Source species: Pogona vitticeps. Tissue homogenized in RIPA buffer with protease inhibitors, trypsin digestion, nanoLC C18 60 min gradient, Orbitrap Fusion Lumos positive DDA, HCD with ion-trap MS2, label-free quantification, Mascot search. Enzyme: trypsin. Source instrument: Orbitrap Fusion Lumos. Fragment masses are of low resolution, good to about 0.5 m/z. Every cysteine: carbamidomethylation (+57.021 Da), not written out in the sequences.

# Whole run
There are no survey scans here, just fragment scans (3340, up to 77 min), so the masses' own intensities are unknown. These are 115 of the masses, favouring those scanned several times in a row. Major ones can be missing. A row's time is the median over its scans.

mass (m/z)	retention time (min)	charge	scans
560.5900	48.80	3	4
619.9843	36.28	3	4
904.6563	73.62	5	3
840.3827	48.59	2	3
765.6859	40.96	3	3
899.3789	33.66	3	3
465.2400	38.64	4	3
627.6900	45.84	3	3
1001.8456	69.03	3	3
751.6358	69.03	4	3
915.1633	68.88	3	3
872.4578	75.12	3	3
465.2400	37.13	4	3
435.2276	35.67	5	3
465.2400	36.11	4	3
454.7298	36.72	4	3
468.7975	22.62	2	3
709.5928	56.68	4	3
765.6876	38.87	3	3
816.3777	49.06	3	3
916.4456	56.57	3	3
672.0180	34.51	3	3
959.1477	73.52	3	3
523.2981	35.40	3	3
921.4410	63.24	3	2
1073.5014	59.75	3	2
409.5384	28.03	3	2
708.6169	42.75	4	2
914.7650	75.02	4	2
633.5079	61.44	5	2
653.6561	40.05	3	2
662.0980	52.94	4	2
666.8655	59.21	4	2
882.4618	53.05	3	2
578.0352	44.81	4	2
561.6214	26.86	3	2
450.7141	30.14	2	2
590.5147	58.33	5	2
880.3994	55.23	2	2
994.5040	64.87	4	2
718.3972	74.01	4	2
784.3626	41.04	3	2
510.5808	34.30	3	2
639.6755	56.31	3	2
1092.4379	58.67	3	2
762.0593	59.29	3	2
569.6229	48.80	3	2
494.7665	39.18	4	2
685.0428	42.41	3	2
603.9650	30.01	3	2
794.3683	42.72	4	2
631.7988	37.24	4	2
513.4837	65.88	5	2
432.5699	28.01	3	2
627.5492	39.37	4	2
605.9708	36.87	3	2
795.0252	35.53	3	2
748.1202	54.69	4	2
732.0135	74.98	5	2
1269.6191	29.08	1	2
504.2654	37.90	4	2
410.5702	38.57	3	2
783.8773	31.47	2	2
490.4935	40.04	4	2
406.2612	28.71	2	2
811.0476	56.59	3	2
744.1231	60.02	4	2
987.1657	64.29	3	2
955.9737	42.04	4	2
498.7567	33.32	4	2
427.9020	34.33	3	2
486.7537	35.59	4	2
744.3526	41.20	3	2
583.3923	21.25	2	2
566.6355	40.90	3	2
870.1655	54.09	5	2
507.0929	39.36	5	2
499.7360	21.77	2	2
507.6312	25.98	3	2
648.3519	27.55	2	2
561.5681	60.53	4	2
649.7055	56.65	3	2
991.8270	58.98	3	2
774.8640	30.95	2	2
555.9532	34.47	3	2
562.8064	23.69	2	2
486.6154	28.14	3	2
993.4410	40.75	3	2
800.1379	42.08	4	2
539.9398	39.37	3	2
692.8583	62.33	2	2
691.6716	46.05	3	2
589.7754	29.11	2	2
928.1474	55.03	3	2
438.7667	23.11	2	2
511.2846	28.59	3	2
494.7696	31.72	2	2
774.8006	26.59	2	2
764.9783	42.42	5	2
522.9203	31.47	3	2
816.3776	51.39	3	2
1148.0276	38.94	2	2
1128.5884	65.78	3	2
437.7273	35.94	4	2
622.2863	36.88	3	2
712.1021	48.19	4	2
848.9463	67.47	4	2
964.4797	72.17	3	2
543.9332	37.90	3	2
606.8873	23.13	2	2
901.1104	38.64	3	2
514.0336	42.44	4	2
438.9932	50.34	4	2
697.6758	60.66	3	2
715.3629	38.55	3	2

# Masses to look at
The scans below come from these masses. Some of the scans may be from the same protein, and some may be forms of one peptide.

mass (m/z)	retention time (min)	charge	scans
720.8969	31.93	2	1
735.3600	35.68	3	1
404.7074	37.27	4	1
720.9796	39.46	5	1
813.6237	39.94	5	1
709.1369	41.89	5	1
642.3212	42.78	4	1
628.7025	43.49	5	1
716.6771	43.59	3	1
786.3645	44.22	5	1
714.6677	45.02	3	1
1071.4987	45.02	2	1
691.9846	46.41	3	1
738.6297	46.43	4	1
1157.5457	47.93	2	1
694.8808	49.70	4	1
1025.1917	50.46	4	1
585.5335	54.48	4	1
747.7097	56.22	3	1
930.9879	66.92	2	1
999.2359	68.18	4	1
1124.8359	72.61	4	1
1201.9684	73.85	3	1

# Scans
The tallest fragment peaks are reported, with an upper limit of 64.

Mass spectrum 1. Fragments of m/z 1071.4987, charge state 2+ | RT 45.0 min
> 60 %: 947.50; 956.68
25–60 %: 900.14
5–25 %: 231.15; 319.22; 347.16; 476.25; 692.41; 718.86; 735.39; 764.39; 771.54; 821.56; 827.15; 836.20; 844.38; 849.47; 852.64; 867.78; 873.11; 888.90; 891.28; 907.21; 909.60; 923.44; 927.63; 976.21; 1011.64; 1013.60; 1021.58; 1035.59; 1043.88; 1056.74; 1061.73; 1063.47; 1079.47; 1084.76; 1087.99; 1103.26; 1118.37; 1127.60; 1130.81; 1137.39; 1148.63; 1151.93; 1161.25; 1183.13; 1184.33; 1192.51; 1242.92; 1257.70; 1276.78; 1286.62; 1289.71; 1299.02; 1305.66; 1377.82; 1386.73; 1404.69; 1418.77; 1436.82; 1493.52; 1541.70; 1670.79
Best candidate: CWECGAHYKLVHEKIPD
Match confidence: 0.99
Ion assignments:
ion	m/z
b15^2	956.68
b15-H2O^2	947.50
b14^2	900.14
b11	1404.69
b13^2	836.20
b10	1305.66
precursor-NH3^2	1063.47
b9	1192.51
b12	1541.70
b12^2	771.54
a2	319.22
y9-NH3	1061.73
b6	764.39
y2	231.15
b13	1670.79
b2	347.16
b11-H2O	1386.73
b3	476.25

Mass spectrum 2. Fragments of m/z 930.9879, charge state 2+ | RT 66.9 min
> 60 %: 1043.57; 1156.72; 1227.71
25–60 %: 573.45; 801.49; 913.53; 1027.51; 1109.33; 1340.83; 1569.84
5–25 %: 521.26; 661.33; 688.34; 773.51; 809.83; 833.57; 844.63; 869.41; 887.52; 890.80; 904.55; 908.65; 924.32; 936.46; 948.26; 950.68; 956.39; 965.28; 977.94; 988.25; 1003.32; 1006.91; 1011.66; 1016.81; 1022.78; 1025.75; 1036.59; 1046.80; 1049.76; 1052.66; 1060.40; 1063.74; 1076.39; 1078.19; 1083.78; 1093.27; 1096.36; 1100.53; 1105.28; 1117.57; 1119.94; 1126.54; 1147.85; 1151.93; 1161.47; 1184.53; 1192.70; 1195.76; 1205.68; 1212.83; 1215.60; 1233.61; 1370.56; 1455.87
Best candidate: YQNDIALLELDSPLTR
Match confidence: 0.99
Ion assignments:
ion	m/z
y11	1227.71
y9	1043.57
y10	1156.72
y14	1569.84
y7	801.49
y12	1340.83
y5	573.45
b8-H2O or y8-NH3	913.53
b4	521.26
y13	1455.87
b6-NH3 or y6	688.34

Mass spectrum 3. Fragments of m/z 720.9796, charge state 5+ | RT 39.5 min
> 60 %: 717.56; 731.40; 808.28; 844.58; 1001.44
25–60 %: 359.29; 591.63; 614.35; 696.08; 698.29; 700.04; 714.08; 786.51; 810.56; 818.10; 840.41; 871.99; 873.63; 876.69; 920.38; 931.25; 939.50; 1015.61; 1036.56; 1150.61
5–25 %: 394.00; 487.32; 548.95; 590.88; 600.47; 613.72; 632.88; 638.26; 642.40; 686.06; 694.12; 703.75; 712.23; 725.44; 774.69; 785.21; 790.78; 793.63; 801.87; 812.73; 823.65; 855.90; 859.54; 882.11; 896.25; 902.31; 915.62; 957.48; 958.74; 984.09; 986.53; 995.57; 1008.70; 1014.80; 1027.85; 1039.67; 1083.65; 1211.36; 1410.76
Best candidate: VQTDRPIPENPYHSKPRPPPNPPAEGELKPSR
Match confidence: 0.99
Ion assignments:
ion	m/z
precursor-H2O^5	717.56
y20^3	731.40
y27^3 or b27^3	1001.44
b14^2 or y22^3	818.10
b10	1150.61
b7	810.56
b22^3	840.41
y17^2	920.38
b25^3	939.50
y3	359.29
b9	1036.56
y7	786.51
b21^2	1211.36
y11^2	590.88
b13^2	774.69
y15^2	793.63
y7^2	394.00
y19^2	1027.85
b15^2	882.11
y8	915.62
y5	600.47
b12	1410.76
y10	1083.65
y18^2	984.09
y4	487.32
b17^2	1008.70
y9	986.53

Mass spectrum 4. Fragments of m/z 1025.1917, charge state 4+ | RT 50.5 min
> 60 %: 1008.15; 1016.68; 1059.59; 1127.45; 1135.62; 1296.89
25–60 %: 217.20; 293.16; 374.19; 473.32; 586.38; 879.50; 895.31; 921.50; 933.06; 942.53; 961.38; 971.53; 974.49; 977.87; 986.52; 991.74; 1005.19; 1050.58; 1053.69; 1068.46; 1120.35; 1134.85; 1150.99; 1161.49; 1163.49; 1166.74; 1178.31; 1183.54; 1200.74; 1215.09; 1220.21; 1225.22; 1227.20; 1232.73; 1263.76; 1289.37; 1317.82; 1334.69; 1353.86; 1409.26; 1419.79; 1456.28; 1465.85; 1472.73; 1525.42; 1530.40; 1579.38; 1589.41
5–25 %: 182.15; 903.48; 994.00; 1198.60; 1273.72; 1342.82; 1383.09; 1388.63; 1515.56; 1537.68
Best candidate: LMEVLYASEEHESHTEEPEGEEQVHEQPQQQEEY
Match confidence: 0.90
Ion assignments:
ion	m/z
b17^2	1008.15
b27^2	1589.41
y9	1178.31
y7	921.50
b5	586.38
b3	374.19
b26^2	1525.42
y23^3	933.06
b4	473.32
b25^3	974.49
a2	217.20
b24-H2O^2	1383.09
y1	182.15
y16^2	994.00
y7-H2O	903.48
b23^2	1342.82

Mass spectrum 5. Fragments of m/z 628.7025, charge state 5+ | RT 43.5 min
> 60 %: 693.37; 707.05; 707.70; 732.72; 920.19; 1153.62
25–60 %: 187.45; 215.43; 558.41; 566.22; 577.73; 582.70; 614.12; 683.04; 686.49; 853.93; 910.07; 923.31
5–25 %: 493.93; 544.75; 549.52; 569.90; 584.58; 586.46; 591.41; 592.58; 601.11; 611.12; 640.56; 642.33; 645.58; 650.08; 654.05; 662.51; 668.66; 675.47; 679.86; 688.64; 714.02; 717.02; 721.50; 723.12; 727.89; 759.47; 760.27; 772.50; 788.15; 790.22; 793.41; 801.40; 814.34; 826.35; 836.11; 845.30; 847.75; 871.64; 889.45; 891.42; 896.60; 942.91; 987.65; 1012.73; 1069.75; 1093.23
Best candidate: TLTPGGHAEHDGKPYCHKPCYATLFGPK
Match confidence: 0.90
Ion assignments:
ion	m/z
y15^2	920.19
y10	1153.62
y15^3	614.12
y24^3	910.07
y19^3	759.47
y14^2	871.64
y21^3	826.35
y17^3	675.47
y18^3	714.02
y8	896.60
y6	662.51
b15-H2O^2	772.50
y17^2	1012.73

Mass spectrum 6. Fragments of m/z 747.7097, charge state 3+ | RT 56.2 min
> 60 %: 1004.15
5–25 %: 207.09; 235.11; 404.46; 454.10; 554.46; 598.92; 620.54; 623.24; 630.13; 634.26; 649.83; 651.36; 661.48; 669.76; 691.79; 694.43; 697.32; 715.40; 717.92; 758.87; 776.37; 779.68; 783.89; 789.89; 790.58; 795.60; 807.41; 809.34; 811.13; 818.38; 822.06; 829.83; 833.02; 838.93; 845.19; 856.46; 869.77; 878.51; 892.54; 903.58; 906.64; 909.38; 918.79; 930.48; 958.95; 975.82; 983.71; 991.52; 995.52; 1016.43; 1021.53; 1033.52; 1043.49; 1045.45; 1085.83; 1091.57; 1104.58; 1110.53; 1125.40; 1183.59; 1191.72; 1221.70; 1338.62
Best candidate: AYGNFDADRDAAALETAIKTK
Match confidence: 0.99
Ion assignments:
ion	m/z
y19^2	1004.15
y18^2	975.82
y7	790.58
y16^2	845.19
a2	207.09
y17^2	918.79
y8	903.58
y6	661.48
b13	1338.62
y13^2	694.43
b13^2 or y19^3	669.76
y20^2	1085.83
b12^2	634.26
b11^2	598.92
b10	1125.40
b6-NH3	651.36
b2	235.11

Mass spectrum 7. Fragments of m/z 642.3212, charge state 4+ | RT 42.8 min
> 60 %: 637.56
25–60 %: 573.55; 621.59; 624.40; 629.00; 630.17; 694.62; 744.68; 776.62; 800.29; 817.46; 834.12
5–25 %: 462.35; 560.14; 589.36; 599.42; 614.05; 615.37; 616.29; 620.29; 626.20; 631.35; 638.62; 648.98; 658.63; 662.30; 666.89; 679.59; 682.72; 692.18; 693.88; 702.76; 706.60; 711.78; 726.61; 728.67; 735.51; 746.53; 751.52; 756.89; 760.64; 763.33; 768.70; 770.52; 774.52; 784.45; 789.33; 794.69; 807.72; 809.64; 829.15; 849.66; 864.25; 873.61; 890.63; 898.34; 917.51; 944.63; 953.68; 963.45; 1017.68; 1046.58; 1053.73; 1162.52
Best candidate: ALYNAECQETIQVTKPCSPKTK
Match confidence: 0.99
Ion assignments:
ion	m/z
y11^2	637.56
y13^2	744.68
y7	817.46
y10^2	573.55
y12^2	693.88
b6	662.30
y17^2	1017.68
y9	1046.58
b4	462.35
b10-H2O	1162.52

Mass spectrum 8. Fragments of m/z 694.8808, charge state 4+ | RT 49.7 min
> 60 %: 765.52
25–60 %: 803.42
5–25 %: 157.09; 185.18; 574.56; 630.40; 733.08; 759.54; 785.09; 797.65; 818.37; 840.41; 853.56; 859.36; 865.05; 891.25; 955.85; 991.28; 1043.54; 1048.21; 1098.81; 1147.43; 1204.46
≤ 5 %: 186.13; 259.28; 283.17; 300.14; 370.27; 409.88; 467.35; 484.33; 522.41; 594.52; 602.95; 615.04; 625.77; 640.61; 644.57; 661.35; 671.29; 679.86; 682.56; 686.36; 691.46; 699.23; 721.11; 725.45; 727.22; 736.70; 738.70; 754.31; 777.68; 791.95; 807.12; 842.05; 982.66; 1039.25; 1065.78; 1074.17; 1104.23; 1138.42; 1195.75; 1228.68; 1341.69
Best candidate: ALGQNPTNAEVLKVLGKPKPEEMNAK
Match confidence: 0.99
Ion assignments:
ion	m/z
y21^3	765.52
b16^2 or y22^3	803.42
y21^2	1147.43
y24^3	865.05
y19^2	1048.21
y9	1043.54
y20^2	1098.81
y18^2	991.28
a2	157.09
y22^2	1204.46
y7	818.37
b2	185.18
y16^2	891.25
y17^2	955.85
y14^2	785.09
y9^2	522.41
y11^2	615.04
y11	1228.68
b5	484.33
b7	682.56
y12	1341.69
b4	370.27

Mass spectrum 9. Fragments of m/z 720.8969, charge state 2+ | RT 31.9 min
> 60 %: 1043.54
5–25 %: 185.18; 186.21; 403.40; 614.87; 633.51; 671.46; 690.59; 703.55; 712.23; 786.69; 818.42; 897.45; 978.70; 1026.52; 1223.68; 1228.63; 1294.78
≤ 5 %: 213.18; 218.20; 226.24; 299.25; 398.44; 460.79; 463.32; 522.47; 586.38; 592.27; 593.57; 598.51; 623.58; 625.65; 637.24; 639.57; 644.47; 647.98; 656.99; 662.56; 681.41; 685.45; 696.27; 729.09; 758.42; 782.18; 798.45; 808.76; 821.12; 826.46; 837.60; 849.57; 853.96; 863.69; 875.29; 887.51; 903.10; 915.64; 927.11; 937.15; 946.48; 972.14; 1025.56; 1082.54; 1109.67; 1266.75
Relative to scan 8, this peptide measures about 1335.71 Da lighter. Shared peaks include that scan's y7, y9, y11 and y11^2.
Best candidate: VLGKPKPEEMNAK
Match confidence: 0.99
Ion assignments:
ion	m/z
y9	1043.54
y7	818.42
y11	1228.63
y11^2	614.87
precursor-H2O^2	712.23
y12^2	671.46
b7-NH3	703.55
y9-NH3	1026.52
b11	1223.68
a2	185.18
b9	978.70
b12	1294.78
y8	946.48
b4	398.44
y10^2	586.38
b8	849.57
b10	1109.67
b2	213.18
y5	592.27
b6	623.58
y2	218.20
y9-H2O	1025.56
a12	1266.75
y4	463.32

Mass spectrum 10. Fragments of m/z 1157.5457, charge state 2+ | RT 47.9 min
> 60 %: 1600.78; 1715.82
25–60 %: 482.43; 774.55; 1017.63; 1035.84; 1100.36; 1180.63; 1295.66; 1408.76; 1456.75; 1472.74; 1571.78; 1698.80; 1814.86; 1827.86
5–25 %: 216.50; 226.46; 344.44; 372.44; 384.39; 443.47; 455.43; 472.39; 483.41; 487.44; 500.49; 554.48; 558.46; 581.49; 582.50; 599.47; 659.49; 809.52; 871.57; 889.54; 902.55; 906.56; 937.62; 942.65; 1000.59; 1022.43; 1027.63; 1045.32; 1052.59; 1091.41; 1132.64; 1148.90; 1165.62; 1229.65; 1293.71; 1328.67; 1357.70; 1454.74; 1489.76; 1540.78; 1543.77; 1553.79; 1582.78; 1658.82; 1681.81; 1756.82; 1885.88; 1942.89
Best candidate: GVNTGAVGSYIYDKDSEAKDQP
Match confidence: 0.99
Ion assignments:
ion	m/z
y15	1715.82
b21^2	1100.36
y9	1017.63
y15-NH3	1698.80
y11	1295.66
y13	1571.78
b6-H2O	482.43
y16	1814.86
y7	774.55
b18	1827.86
y12	1408.76
b6	500.49
y14	1658.82
b7-NH3	582.50
y8 or b10-NH3	889.54
precursor-H2O^2	1148.90
b15	1540.78
y18	1942.89
y10	1132.64
b17	1756.82
y4	487.44
y9-NH3	1000.59
b7-H2O	581.49
b7	599.47
y5	558.46
b4	372.44
b10	906.56
y8-H2O	871.57
y17	1885.88
y13-H2O	1553.79
a6	472.39
b12-NH3	1165.62

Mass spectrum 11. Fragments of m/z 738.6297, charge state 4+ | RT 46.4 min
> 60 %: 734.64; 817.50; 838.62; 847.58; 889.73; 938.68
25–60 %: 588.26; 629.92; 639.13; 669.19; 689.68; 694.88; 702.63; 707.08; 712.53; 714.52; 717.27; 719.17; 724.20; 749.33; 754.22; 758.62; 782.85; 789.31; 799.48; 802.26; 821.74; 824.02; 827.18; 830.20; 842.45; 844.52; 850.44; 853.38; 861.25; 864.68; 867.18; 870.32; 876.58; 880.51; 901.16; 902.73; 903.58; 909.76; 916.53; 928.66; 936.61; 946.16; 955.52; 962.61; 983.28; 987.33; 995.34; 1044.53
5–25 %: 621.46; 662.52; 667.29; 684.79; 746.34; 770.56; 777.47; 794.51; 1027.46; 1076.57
Best candidate: SGTLKKALYNAECQETIQVTKPCSPK
Match confidence: 0.99
Ion assignments:
ion	m/z
y14^2	838.62
y16^2	938.68
y7	817.50
b15^2	847.58
y5	588.26
y13^2	758.62
y8	916.53
y9	1044.53
b14^2	782.85
b9	962.61
b8	799.48
b13^2	719.17
y24^3	936.61
b19^3 or y18-H2O^3	712.53
b10	1076.57
y9-NH3	1027.46
b20^3	746.34

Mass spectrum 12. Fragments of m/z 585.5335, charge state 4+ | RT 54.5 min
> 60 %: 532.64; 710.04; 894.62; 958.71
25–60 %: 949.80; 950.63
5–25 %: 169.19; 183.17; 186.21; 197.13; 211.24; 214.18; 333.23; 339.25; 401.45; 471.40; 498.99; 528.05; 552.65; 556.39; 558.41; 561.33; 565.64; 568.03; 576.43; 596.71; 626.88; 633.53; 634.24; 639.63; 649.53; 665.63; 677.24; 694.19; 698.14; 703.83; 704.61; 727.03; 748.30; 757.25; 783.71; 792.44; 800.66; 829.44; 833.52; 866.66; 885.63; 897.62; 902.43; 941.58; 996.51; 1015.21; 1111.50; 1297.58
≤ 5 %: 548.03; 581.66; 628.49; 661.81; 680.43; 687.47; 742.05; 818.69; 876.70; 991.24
Best candidate: VNPIQGMSSKWDYEKNEWK
Match confidence: 0.99
Ion assignments:
ion	m/z
y15^2	958.71
y14^2	894.62
y16^2	1015.21
b2	214.18
y12^2	800.66
y16^3	677.24
y15^3	639.63
y10-H2O^2 or y5	704.61
y9	1297.58
y9^2	649.53
y2	333.23
y4	576.43
y7	996.51
y8	1111.50
b2-NH3	197.13
y14-H2O^2	885.63
y7^2 or y11-H2O^3	498.99
y6	833.52
a2	186.21
y8^2	556.39
b14^2	818.69
y5-NH3	687.47

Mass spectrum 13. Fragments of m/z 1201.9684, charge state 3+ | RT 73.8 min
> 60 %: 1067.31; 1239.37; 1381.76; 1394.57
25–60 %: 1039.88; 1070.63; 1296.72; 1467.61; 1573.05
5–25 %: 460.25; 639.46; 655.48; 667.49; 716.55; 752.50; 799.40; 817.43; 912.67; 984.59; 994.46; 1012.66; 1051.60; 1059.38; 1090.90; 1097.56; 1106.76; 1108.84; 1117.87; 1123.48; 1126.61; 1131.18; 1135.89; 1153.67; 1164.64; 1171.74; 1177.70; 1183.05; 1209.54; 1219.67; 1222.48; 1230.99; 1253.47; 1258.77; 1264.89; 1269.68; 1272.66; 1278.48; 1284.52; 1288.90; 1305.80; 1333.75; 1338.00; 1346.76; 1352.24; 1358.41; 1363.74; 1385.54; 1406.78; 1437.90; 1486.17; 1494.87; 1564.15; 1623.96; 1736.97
Best candidate: NEDTPLFPVLPFTPPSDIELPLTPEQQALKEK
Match confidence: 0.90
Ion assignments:
ion	m/z
y19^2	1067.31
y12	1381.76
y25^2	1394.57
y22^2	1239.37
y9	1070.63
y28^2	1573.05
b7-H2O	799.40
b7	817.43
y13	1494.87
y10	1171.74
y20^2	1117.87
b10	1126.61
y14	1623.96
y15	1736.97
b4	460.25
y10-H2O	1153.67
b23-H2O^2	1258.77
y6	716.55

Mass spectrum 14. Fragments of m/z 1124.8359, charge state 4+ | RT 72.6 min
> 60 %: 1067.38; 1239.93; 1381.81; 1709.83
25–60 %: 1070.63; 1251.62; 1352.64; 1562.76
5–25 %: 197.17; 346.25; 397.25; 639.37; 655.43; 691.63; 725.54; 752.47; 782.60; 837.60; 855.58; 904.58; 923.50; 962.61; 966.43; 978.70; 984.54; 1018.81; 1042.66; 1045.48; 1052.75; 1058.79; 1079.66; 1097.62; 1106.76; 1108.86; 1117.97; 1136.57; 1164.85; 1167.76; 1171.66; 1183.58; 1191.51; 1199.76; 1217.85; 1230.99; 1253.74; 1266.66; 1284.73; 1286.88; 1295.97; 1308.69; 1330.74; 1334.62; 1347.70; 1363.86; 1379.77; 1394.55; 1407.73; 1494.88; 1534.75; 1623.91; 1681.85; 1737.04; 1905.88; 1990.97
Relative to scan 13, this peptide measures about 892.43 Da heavier. Recurring here: scan 13's y10, y12, y13, y14, y15, y19^2, y20^2 and y25^2. Shifted by that mass: scan 13's b4 to 1352.64 (b11 here), b7 to 1709.83 (b14 here).
Best candidate: TMMYIPRNEDTPLFPVLPFTPPSDIELPLTPEQQALKEK
Match confidence: 0.99
Ion assignments:
ion	m/z
y19^2	1067.38
y22^2	1239.93
y12	1381.81
b14	1709.83
y9	1070.63
b13	1562.76
b11	1352.64
b10	1251.62
a14	1681.85
y25^2	1394.55
y20^2	1117.97
y10	1171.66
y13	1494.88
b21^2 or y22-H2O^2	1230.99
y14	1623.91
y15	1737.04
a13	1534.75
b14^2	855.58
y11-H2O	1266.66
b18^2 or y19-NH3^2	1058.79
b11-H2O	1334.62
y18^2	1018.81
b37^3	1407.73
b12^2	725.54
b16	1905.88
y12^2	691.63
y12-H2O	1363.86
y20-H2O^2	1108.86
y21^2	1191.51
b3-H2O	346.25
b9	1136.57
y11	1284.73

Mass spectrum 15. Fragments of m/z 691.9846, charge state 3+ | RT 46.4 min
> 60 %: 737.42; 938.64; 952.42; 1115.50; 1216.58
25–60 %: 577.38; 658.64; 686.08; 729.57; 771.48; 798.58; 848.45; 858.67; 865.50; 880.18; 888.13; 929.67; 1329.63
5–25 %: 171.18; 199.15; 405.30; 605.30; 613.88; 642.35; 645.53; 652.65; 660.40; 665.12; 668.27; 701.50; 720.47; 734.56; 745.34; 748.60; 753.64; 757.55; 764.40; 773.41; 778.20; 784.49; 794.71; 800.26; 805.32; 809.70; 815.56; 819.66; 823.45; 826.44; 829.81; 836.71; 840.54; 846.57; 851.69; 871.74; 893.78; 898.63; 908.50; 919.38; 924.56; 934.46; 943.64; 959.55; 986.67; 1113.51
Best candidate: TPTGEMKITYSQCGDVMR
Match confidence: 0.99
Ion assignments:
ion	m/z
y6	737.42
y10	1216.58
y8	952.42
y16^2	938.64
y9	1115.50
y7	865.50
y11	1329.63
y15^2	888.13
y17^3	658.64
y5	577.38
y7-NH3	848.45
precursor-H2O^3	686.08
y16-H2O^2	929.67
y12^2	729.57
y3	405.30
b7	745.34
b12-H2O^2	660.40
b2	199.15
b9	959.55
a2	171.18
y8-H2O	934.46
b11^2	605.30
b8-H2O	840.54
b14^2	778.20
b15-H2O^2	826.44

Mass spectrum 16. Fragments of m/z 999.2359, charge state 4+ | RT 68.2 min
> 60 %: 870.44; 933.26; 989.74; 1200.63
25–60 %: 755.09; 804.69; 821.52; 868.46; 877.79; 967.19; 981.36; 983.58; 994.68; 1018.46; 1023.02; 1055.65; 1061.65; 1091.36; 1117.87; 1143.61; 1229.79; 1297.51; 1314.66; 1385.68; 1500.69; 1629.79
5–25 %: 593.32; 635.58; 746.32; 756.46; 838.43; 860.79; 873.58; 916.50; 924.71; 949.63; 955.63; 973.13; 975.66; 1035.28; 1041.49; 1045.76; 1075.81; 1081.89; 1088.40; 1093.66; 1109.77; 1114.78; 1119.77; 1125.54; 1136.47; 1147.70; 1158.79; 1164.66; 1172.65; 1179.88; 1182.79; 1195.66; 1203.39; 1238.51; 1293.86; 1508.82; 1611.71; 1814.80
Best candidate: HVLATLGEKLTESEVEQLMAGQEDANGCINYEAFVK
Match confidence: 0.99
Ion assignments:
ion	m/z
b17^2	933.26
y7	870.44
y10	1200.63
b18^2	989.74
y11	1314.66
b15^2	804.69
b14^2	755.09
y13	1500.69
y8	983.58
y9	1143.61
y14	1629.79
y12	1385.68
b8	821.52
y9-H2O	1125.54
b9	949.63
b14	1508.82
y6	756.46
b6	635.58
y16	1814.80
y5	593.32

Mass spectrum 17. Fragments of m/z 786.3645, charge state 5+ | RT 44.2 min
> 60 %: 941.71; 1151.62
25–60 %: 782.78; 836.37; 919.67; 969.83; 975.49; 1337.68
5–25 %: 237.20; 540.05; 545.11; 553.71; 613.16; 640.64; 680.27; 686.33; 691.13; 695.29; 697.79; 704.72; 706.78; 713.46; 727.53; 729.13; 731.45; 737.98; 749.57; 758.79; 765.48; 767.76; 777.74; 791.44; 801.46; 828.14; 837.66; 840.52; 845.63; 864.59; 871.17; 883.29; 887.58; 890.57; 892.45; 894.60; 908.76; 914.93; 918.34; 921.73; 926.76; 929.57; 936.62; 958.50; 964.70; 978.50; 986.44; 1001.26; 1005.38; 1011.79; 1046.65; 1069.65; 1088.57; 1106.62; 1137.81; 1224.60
Best candidate: CERCGKTLTPGGHAEHDGQPYCHKPCYGILFGPK
Match confidence: 0.99
Ion assignments:
ion	m/z
y25^3	941.71
y10	1151.62
precursor-H2O^5	782.78
y26^3	975.49
y8	894.60
y17^2	1011.79
b19^2 or y28^3	1046.65
b6	791.44
b24^3	926.76
b15^2	828.14
b7	892.45
y7	731.45
y19^2	1137.81
b8	1005.38
b9-H2O	1088.57
y7-H2O or y18^3	713.46
b9	1106.62
y11^2	640.64

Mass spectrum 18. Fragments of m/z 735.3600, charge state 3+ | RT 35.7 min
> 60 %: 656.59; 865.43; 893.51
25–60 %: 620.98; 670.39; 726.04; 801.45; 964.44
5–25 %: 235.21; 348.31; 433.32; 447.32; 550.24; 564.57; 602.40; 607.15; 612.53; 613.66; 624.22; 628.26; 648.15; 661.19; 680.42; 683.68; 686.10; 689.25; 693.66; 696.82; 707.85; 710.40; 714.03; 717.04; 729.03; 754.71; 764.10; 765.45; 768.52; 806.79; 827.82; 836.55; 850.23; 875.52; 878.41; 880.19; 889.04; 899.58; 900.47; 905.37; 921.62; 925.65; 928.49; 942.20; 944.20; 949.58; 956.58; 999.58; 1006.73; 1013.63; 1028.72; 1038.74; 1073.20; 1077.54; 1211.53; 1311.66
Best candidate: KYAGTKEDPHLVPSTEEM(ox)R
Match confidence: 0.99
Ion assignments:
ion	m/z
b8	893.51
y7	865.43
y11^2	656.59
b12^2	670.39
y8	964.44
b11^2	620.98
y9	1077.54
y12^2	714.03
b10^2	564.57
b8^2 or b12^3	447.32
y18^2	1038.74
b8-H2O	875.52
y16^2	921.62
b17^2	942.20
y6	768.52
b18-H2O^2	1006.73
y11	1311.66

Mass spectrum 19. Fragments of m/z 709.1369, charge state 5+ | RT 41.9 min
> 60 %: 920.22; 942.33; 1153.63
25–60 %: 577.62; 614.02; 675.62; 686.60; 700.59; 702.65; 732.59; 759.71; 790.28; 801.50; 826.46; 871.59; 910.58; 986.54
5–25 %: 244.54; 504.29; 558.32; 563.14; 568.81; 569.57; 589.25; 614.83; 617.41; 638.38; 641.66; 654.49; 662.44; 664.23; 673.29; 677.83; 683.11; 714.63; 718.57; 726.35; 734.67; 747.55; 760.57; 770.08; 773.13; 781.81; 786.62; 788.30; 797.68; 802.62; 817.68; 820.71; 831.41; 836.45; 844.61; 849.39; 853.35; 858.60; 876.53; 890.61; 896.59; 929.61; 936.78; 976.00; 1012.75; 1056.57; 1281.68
Relative to scan 5, the neutral mass is about 402.17 Da heavier. Recurring here: that scan's y8, y10, y14^2, y15^2, y15^3, y17^2, y17^3 and y21^3.
Best candidate: CNKTLTPGGHAEHDGKPYCHKPCYATLFGPK
Match confidence: 0.99
Ion assignments:
ion	m/z
y10	1153.63
y25^3	942.33
y15^2	920.22
y15^3	614.02
y19^3 or b14^2	759.71
y10^2	577.62
y14^2	871.59
y21^3	826.46
y17^3	675.62
b13^2	702.65
y8	896.59
b6	718.57
y6	662.44
b11^2	569.57
y17^2	1012.75
y11^2	641.66
y9	1056.57
b4	504.29
b15^2	788.30
b9	929.61
y11	1281.68
b5	617.41

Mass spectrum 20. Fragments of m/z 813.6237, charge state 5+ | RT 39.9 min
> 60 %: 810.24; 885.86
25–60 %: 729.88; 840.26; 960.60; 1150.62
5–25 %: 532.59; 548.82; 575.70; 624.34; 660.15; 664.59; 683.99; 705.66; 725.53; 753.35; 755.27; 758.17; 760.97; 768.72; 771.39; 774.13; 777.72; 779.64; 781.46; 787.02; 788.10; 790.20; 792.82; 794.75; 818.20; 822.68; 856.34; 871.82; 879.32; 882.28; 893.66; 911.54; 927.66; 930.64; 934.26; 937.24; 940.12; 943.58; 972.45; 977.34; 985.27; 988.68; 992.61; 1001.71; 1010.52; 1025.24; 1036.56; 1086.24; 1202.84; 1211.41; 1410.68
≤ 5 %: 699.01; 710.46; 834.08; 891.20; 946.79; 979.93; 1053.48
Against scan 3, this peptide measures about 463.22 Da heavier. The peaks in common include scan 3's b9, b10, b12 and b21^2. Moved by the same mass, divided by the ion's charge: scan 3's y15^2 to 1025.24 (y19^2 here), y20^3 to 885.86 (y24^3 here).
Best candidate: VQTDRPIPENPYHSKPRPPPNPPAEGELKPSRYGSR
Match confidence: 0.99
Ion assignments:
ion	m/z
precursor-H2O^5	810.24
y24^3	885.86
b22^3 or y23^3	840.26
b10	1150.62
y26^3	972.45
y25^3	940.12
y14^2	774.13
b21^2	1211.41
y15^2 or y7	822.68
b9	1036.56
y6 or y13^2	725.53
b12	1410.68
y19^2	1025.24
b16^2	930.64
b11^2	624.34

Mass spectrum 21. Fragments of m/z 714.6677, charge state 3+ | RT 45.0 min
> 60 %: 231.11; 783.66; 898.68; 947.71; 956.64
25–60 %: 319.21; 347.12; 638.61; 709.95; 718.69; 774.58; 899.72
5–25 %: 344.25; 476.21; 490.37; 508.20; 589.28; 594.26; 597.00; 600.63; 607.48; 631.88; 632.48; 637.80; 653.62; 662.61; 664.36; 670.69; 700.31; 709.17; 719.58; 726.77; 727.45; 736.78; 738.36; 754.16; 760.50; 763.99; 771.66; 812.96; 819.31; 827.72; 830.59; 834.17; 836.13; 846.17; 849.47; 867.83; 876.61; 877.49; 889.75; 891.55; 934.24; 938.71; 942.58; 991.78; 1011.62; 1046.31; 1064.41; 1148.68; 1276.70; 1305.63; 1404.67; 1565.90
The same neutral mass as scan 1, in a different charge state and at about the same time. The peaks in common include that scan's b2, b3, b10, b11, b12^2, b13^2, b15^2 and y2.
Best candidate: CWECGAHYKLVHEKIPD
Match confidence: 0.99
Ion assignments:
ion	m/z
y2	231.11
b15^2	956.64
b15-H2O^2	947.71
y15^2	898.68
a2	319.21
b2	347.12
y14^2	834.17
b14^3	600.63
b12^2	771.66
b13^2	836.13
b3	476.21
b11	1404.67
y16^2	991.78
y13^2	754.16
y6	738.36
b16^3	670.69
b8-H2O	1046.31
y3	344.25
b8	1064.41
b9^2	597.00
b10	1305.63
b10^2	653.62

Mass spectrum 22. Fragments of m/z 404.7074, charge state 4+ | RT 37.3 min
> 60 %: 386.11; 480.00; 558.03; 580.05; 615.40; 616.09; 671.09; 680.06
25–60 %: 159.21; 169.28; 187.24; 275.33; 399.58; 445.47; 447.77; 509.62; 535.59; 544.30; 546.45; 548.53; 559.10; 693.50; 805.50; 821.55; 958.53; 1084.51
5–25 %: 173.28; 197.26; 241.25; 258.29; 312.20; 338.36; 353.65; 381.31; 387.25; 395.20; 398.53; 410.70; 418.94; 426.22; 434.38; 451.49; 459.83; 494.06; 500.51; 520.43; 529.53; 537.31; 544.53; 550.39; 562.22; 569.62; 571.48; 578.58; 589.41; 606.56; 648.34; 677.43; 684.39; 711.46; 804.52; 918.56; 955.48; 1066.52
Best candidate: AGEEAAEHQFTGIKK
Match confidence: 0.99
Ion assignments:
ion	m/z
y10^2	580.05
y12^2	680.06
y12-H2O^2 or b13^2	671.09
y8^2	480.00
y11^2	615.40
y6	693.50
b10^2 or y9-H2O^2	535.59
y7	821.55
y4	445.47
y5	546.45
y9^2	544.30
y2	275.33
y8	958.53
b8^2	398.53
y7-NH3	804.52
y2-NH3 or b3	258.29

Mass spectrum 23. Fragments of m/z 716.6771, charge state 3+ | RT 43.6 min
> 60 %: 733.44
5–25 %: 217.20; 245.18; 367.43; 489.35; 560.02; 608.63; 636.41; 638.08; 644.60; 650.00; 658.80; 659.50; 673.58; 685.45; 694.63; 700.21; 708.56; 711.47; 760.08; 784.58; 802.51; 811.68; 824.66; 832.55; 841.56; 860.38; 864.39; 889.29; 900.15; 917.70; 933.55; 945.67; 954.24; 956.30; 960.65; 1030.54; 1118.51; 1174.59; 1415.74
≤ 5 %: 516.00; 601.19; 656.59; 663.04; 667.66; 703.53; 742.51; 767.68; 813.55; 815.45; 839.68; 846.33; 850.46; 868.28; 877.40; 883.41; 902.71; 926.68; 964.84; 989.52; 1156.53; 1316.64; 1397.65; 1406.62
Best candidate: LKEDQKSCEPTVPFPCGR
Match confidence: 0.99
Ion assignments:
ion	m/z
y6	733.44
y9	1030.54
y4	489.35
y16^2	954.24
b9	1118.51
b12	1415.74
y7	832.55
b11-H2O^2	650.00
y6^2	367.43
b12^2	708.56
y8	933.55
b12-NH3^2	700.21
y5	636.41
y4^2	245.18
b9^2	560.02
b6	742.51
y9^2	516.00
b11	1316.64
b8	989.52
y12	1406.62
y7-NH3	815.45

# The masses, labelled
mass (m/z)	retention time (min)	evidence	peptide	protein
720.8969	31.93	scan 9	VLGKPKPEEMNAK	MYL4
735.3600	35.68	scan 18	KYAGTKEDPHLVPSTEEM(ox)R	COX5B
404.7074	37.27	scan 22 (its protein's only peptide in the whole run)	AGEEAAEHQFTGIKK	USMG5 (rests on one peptide)
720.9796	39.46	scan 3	VQTDRPIPENPYHSKPRPPPNPPAEGELKPSR	NDUFA8
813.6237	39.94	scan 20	VQTDRPIPENPYHSKPRPPPNPPAEGELKPSRYGSR	NDUFA8
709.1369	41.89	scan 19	CNKTLTPGGHAEHDGKPYCHKPCYATLFGPK	Cysteine-rich protein 2 (A0A6J0V8W7)
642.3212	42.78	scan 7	ALYNAECQETIQVTKPCSPKTK	MDK
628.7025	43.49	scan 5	TLTPGGHAEHDGKPYCHKPCYATLFGPK	Cysteine-rich protein 2 (A0A6J0V8W7)
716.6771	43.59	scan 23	LKEDQKSCEPTVPFPCGR	Coagulation factor IX-like (A0A6J0UIC3)
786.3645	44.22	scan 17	CERCGKTLTPGGHAEHDGQPYCHKPCYGILFGPK	Cysteine-rich protein 2 (A0A6J0V8W7)
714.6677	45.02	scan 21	CWECGAHYKLVHEKIPD	COX5B
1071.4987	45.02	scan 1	CWECGAHYKLVHEKIPD	COX5B
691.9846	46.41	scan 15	TPTGEMKITYSQCGDVMR	MYL4
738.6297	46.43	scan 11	SGTLKKALYNAECQETIQVTKPCSPK	MDK
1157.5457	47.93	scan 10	GVNTGAVGSYIYDKDSEAKDQP	Cysteine-rich protein 2 (A0A6J0V8W7)
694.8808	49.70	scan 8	ALGQNPTNAEVLKVLGKPKPEEMNAK	MYL4
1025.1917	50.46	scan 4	LMEVLYASEEHESHTEEPEGEEQVHEQPQQQEEY	MAPRE2
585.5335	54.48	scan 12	VNPIQGMSSKWDYEKNEWK	COX4I1
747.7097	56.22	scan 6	AYGNFDADRDAAALETAIKTK	ANXA2
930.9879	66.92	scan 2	YQNDIALLELDSPLTR	Coagulation factor IX-like (A0A6J0UIC3)
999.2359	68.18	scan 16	HVLATLGEKLTESEVEQLMAGQEDANGCINYEAFVK	MYL4
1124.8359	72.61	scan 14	TMMYIPRNEDTPLFPVLPFTPPSDIELPLTPEQQALKEK	COX4I1
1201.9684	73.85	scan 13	NEDTPLFPVLPFTPPSDIELPLTPEQQALKEK	COX4I1

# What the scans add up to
- Scans 1, 18 and 21: 2 peptides of Cytochrome c oxidase subunit 5B, mitochondrial (COX5B, A0ABM5G0W0). These scans cover residues 69-87 and 113-129 of its 129 residues.
- Scans 2 and 23: 2 peptides of Coagulation factor IX-like (LOC110084966, A0A6J0UIC3). These scans cover residues 119-136 and 254-269 of its 403 residues.
- Scans 3 and 20: 2 peptides of NADH dehydrogenase [ubiquinone] 1 alpha subcomplex subunit 8 (NDUFA8, A0ABM5F5D7). These scans cover residues 131-166 of its 172 residues.
- Scans 5, 10, 17 and 19: 4 peptides of Cysteine-rich protein 2 (LOC110089733, A0A6J0V8W7). These scans cover residues 35-65 and 152-207 of its 207 residues.
- Scans 7 and 11: 2 peptides of Midkine (MDK, A0A6J0U8C4). These scans cover residues 103-130 of its 142 residues.
- Scans 8, 9, 15 and 16: 4 peptides of Calglandulin (MYL4, A0A6J0U2I0). These scans cover residues 62-105 and 153-188 of its 193 residues.
- Scans 12, 13 and 14: 3 peptides of Cytochrome c oxidase subunit 4 (COX4I1, A0ABM5EUH3). These scans cover residues 31-69 and 154-172 of its 173 residues.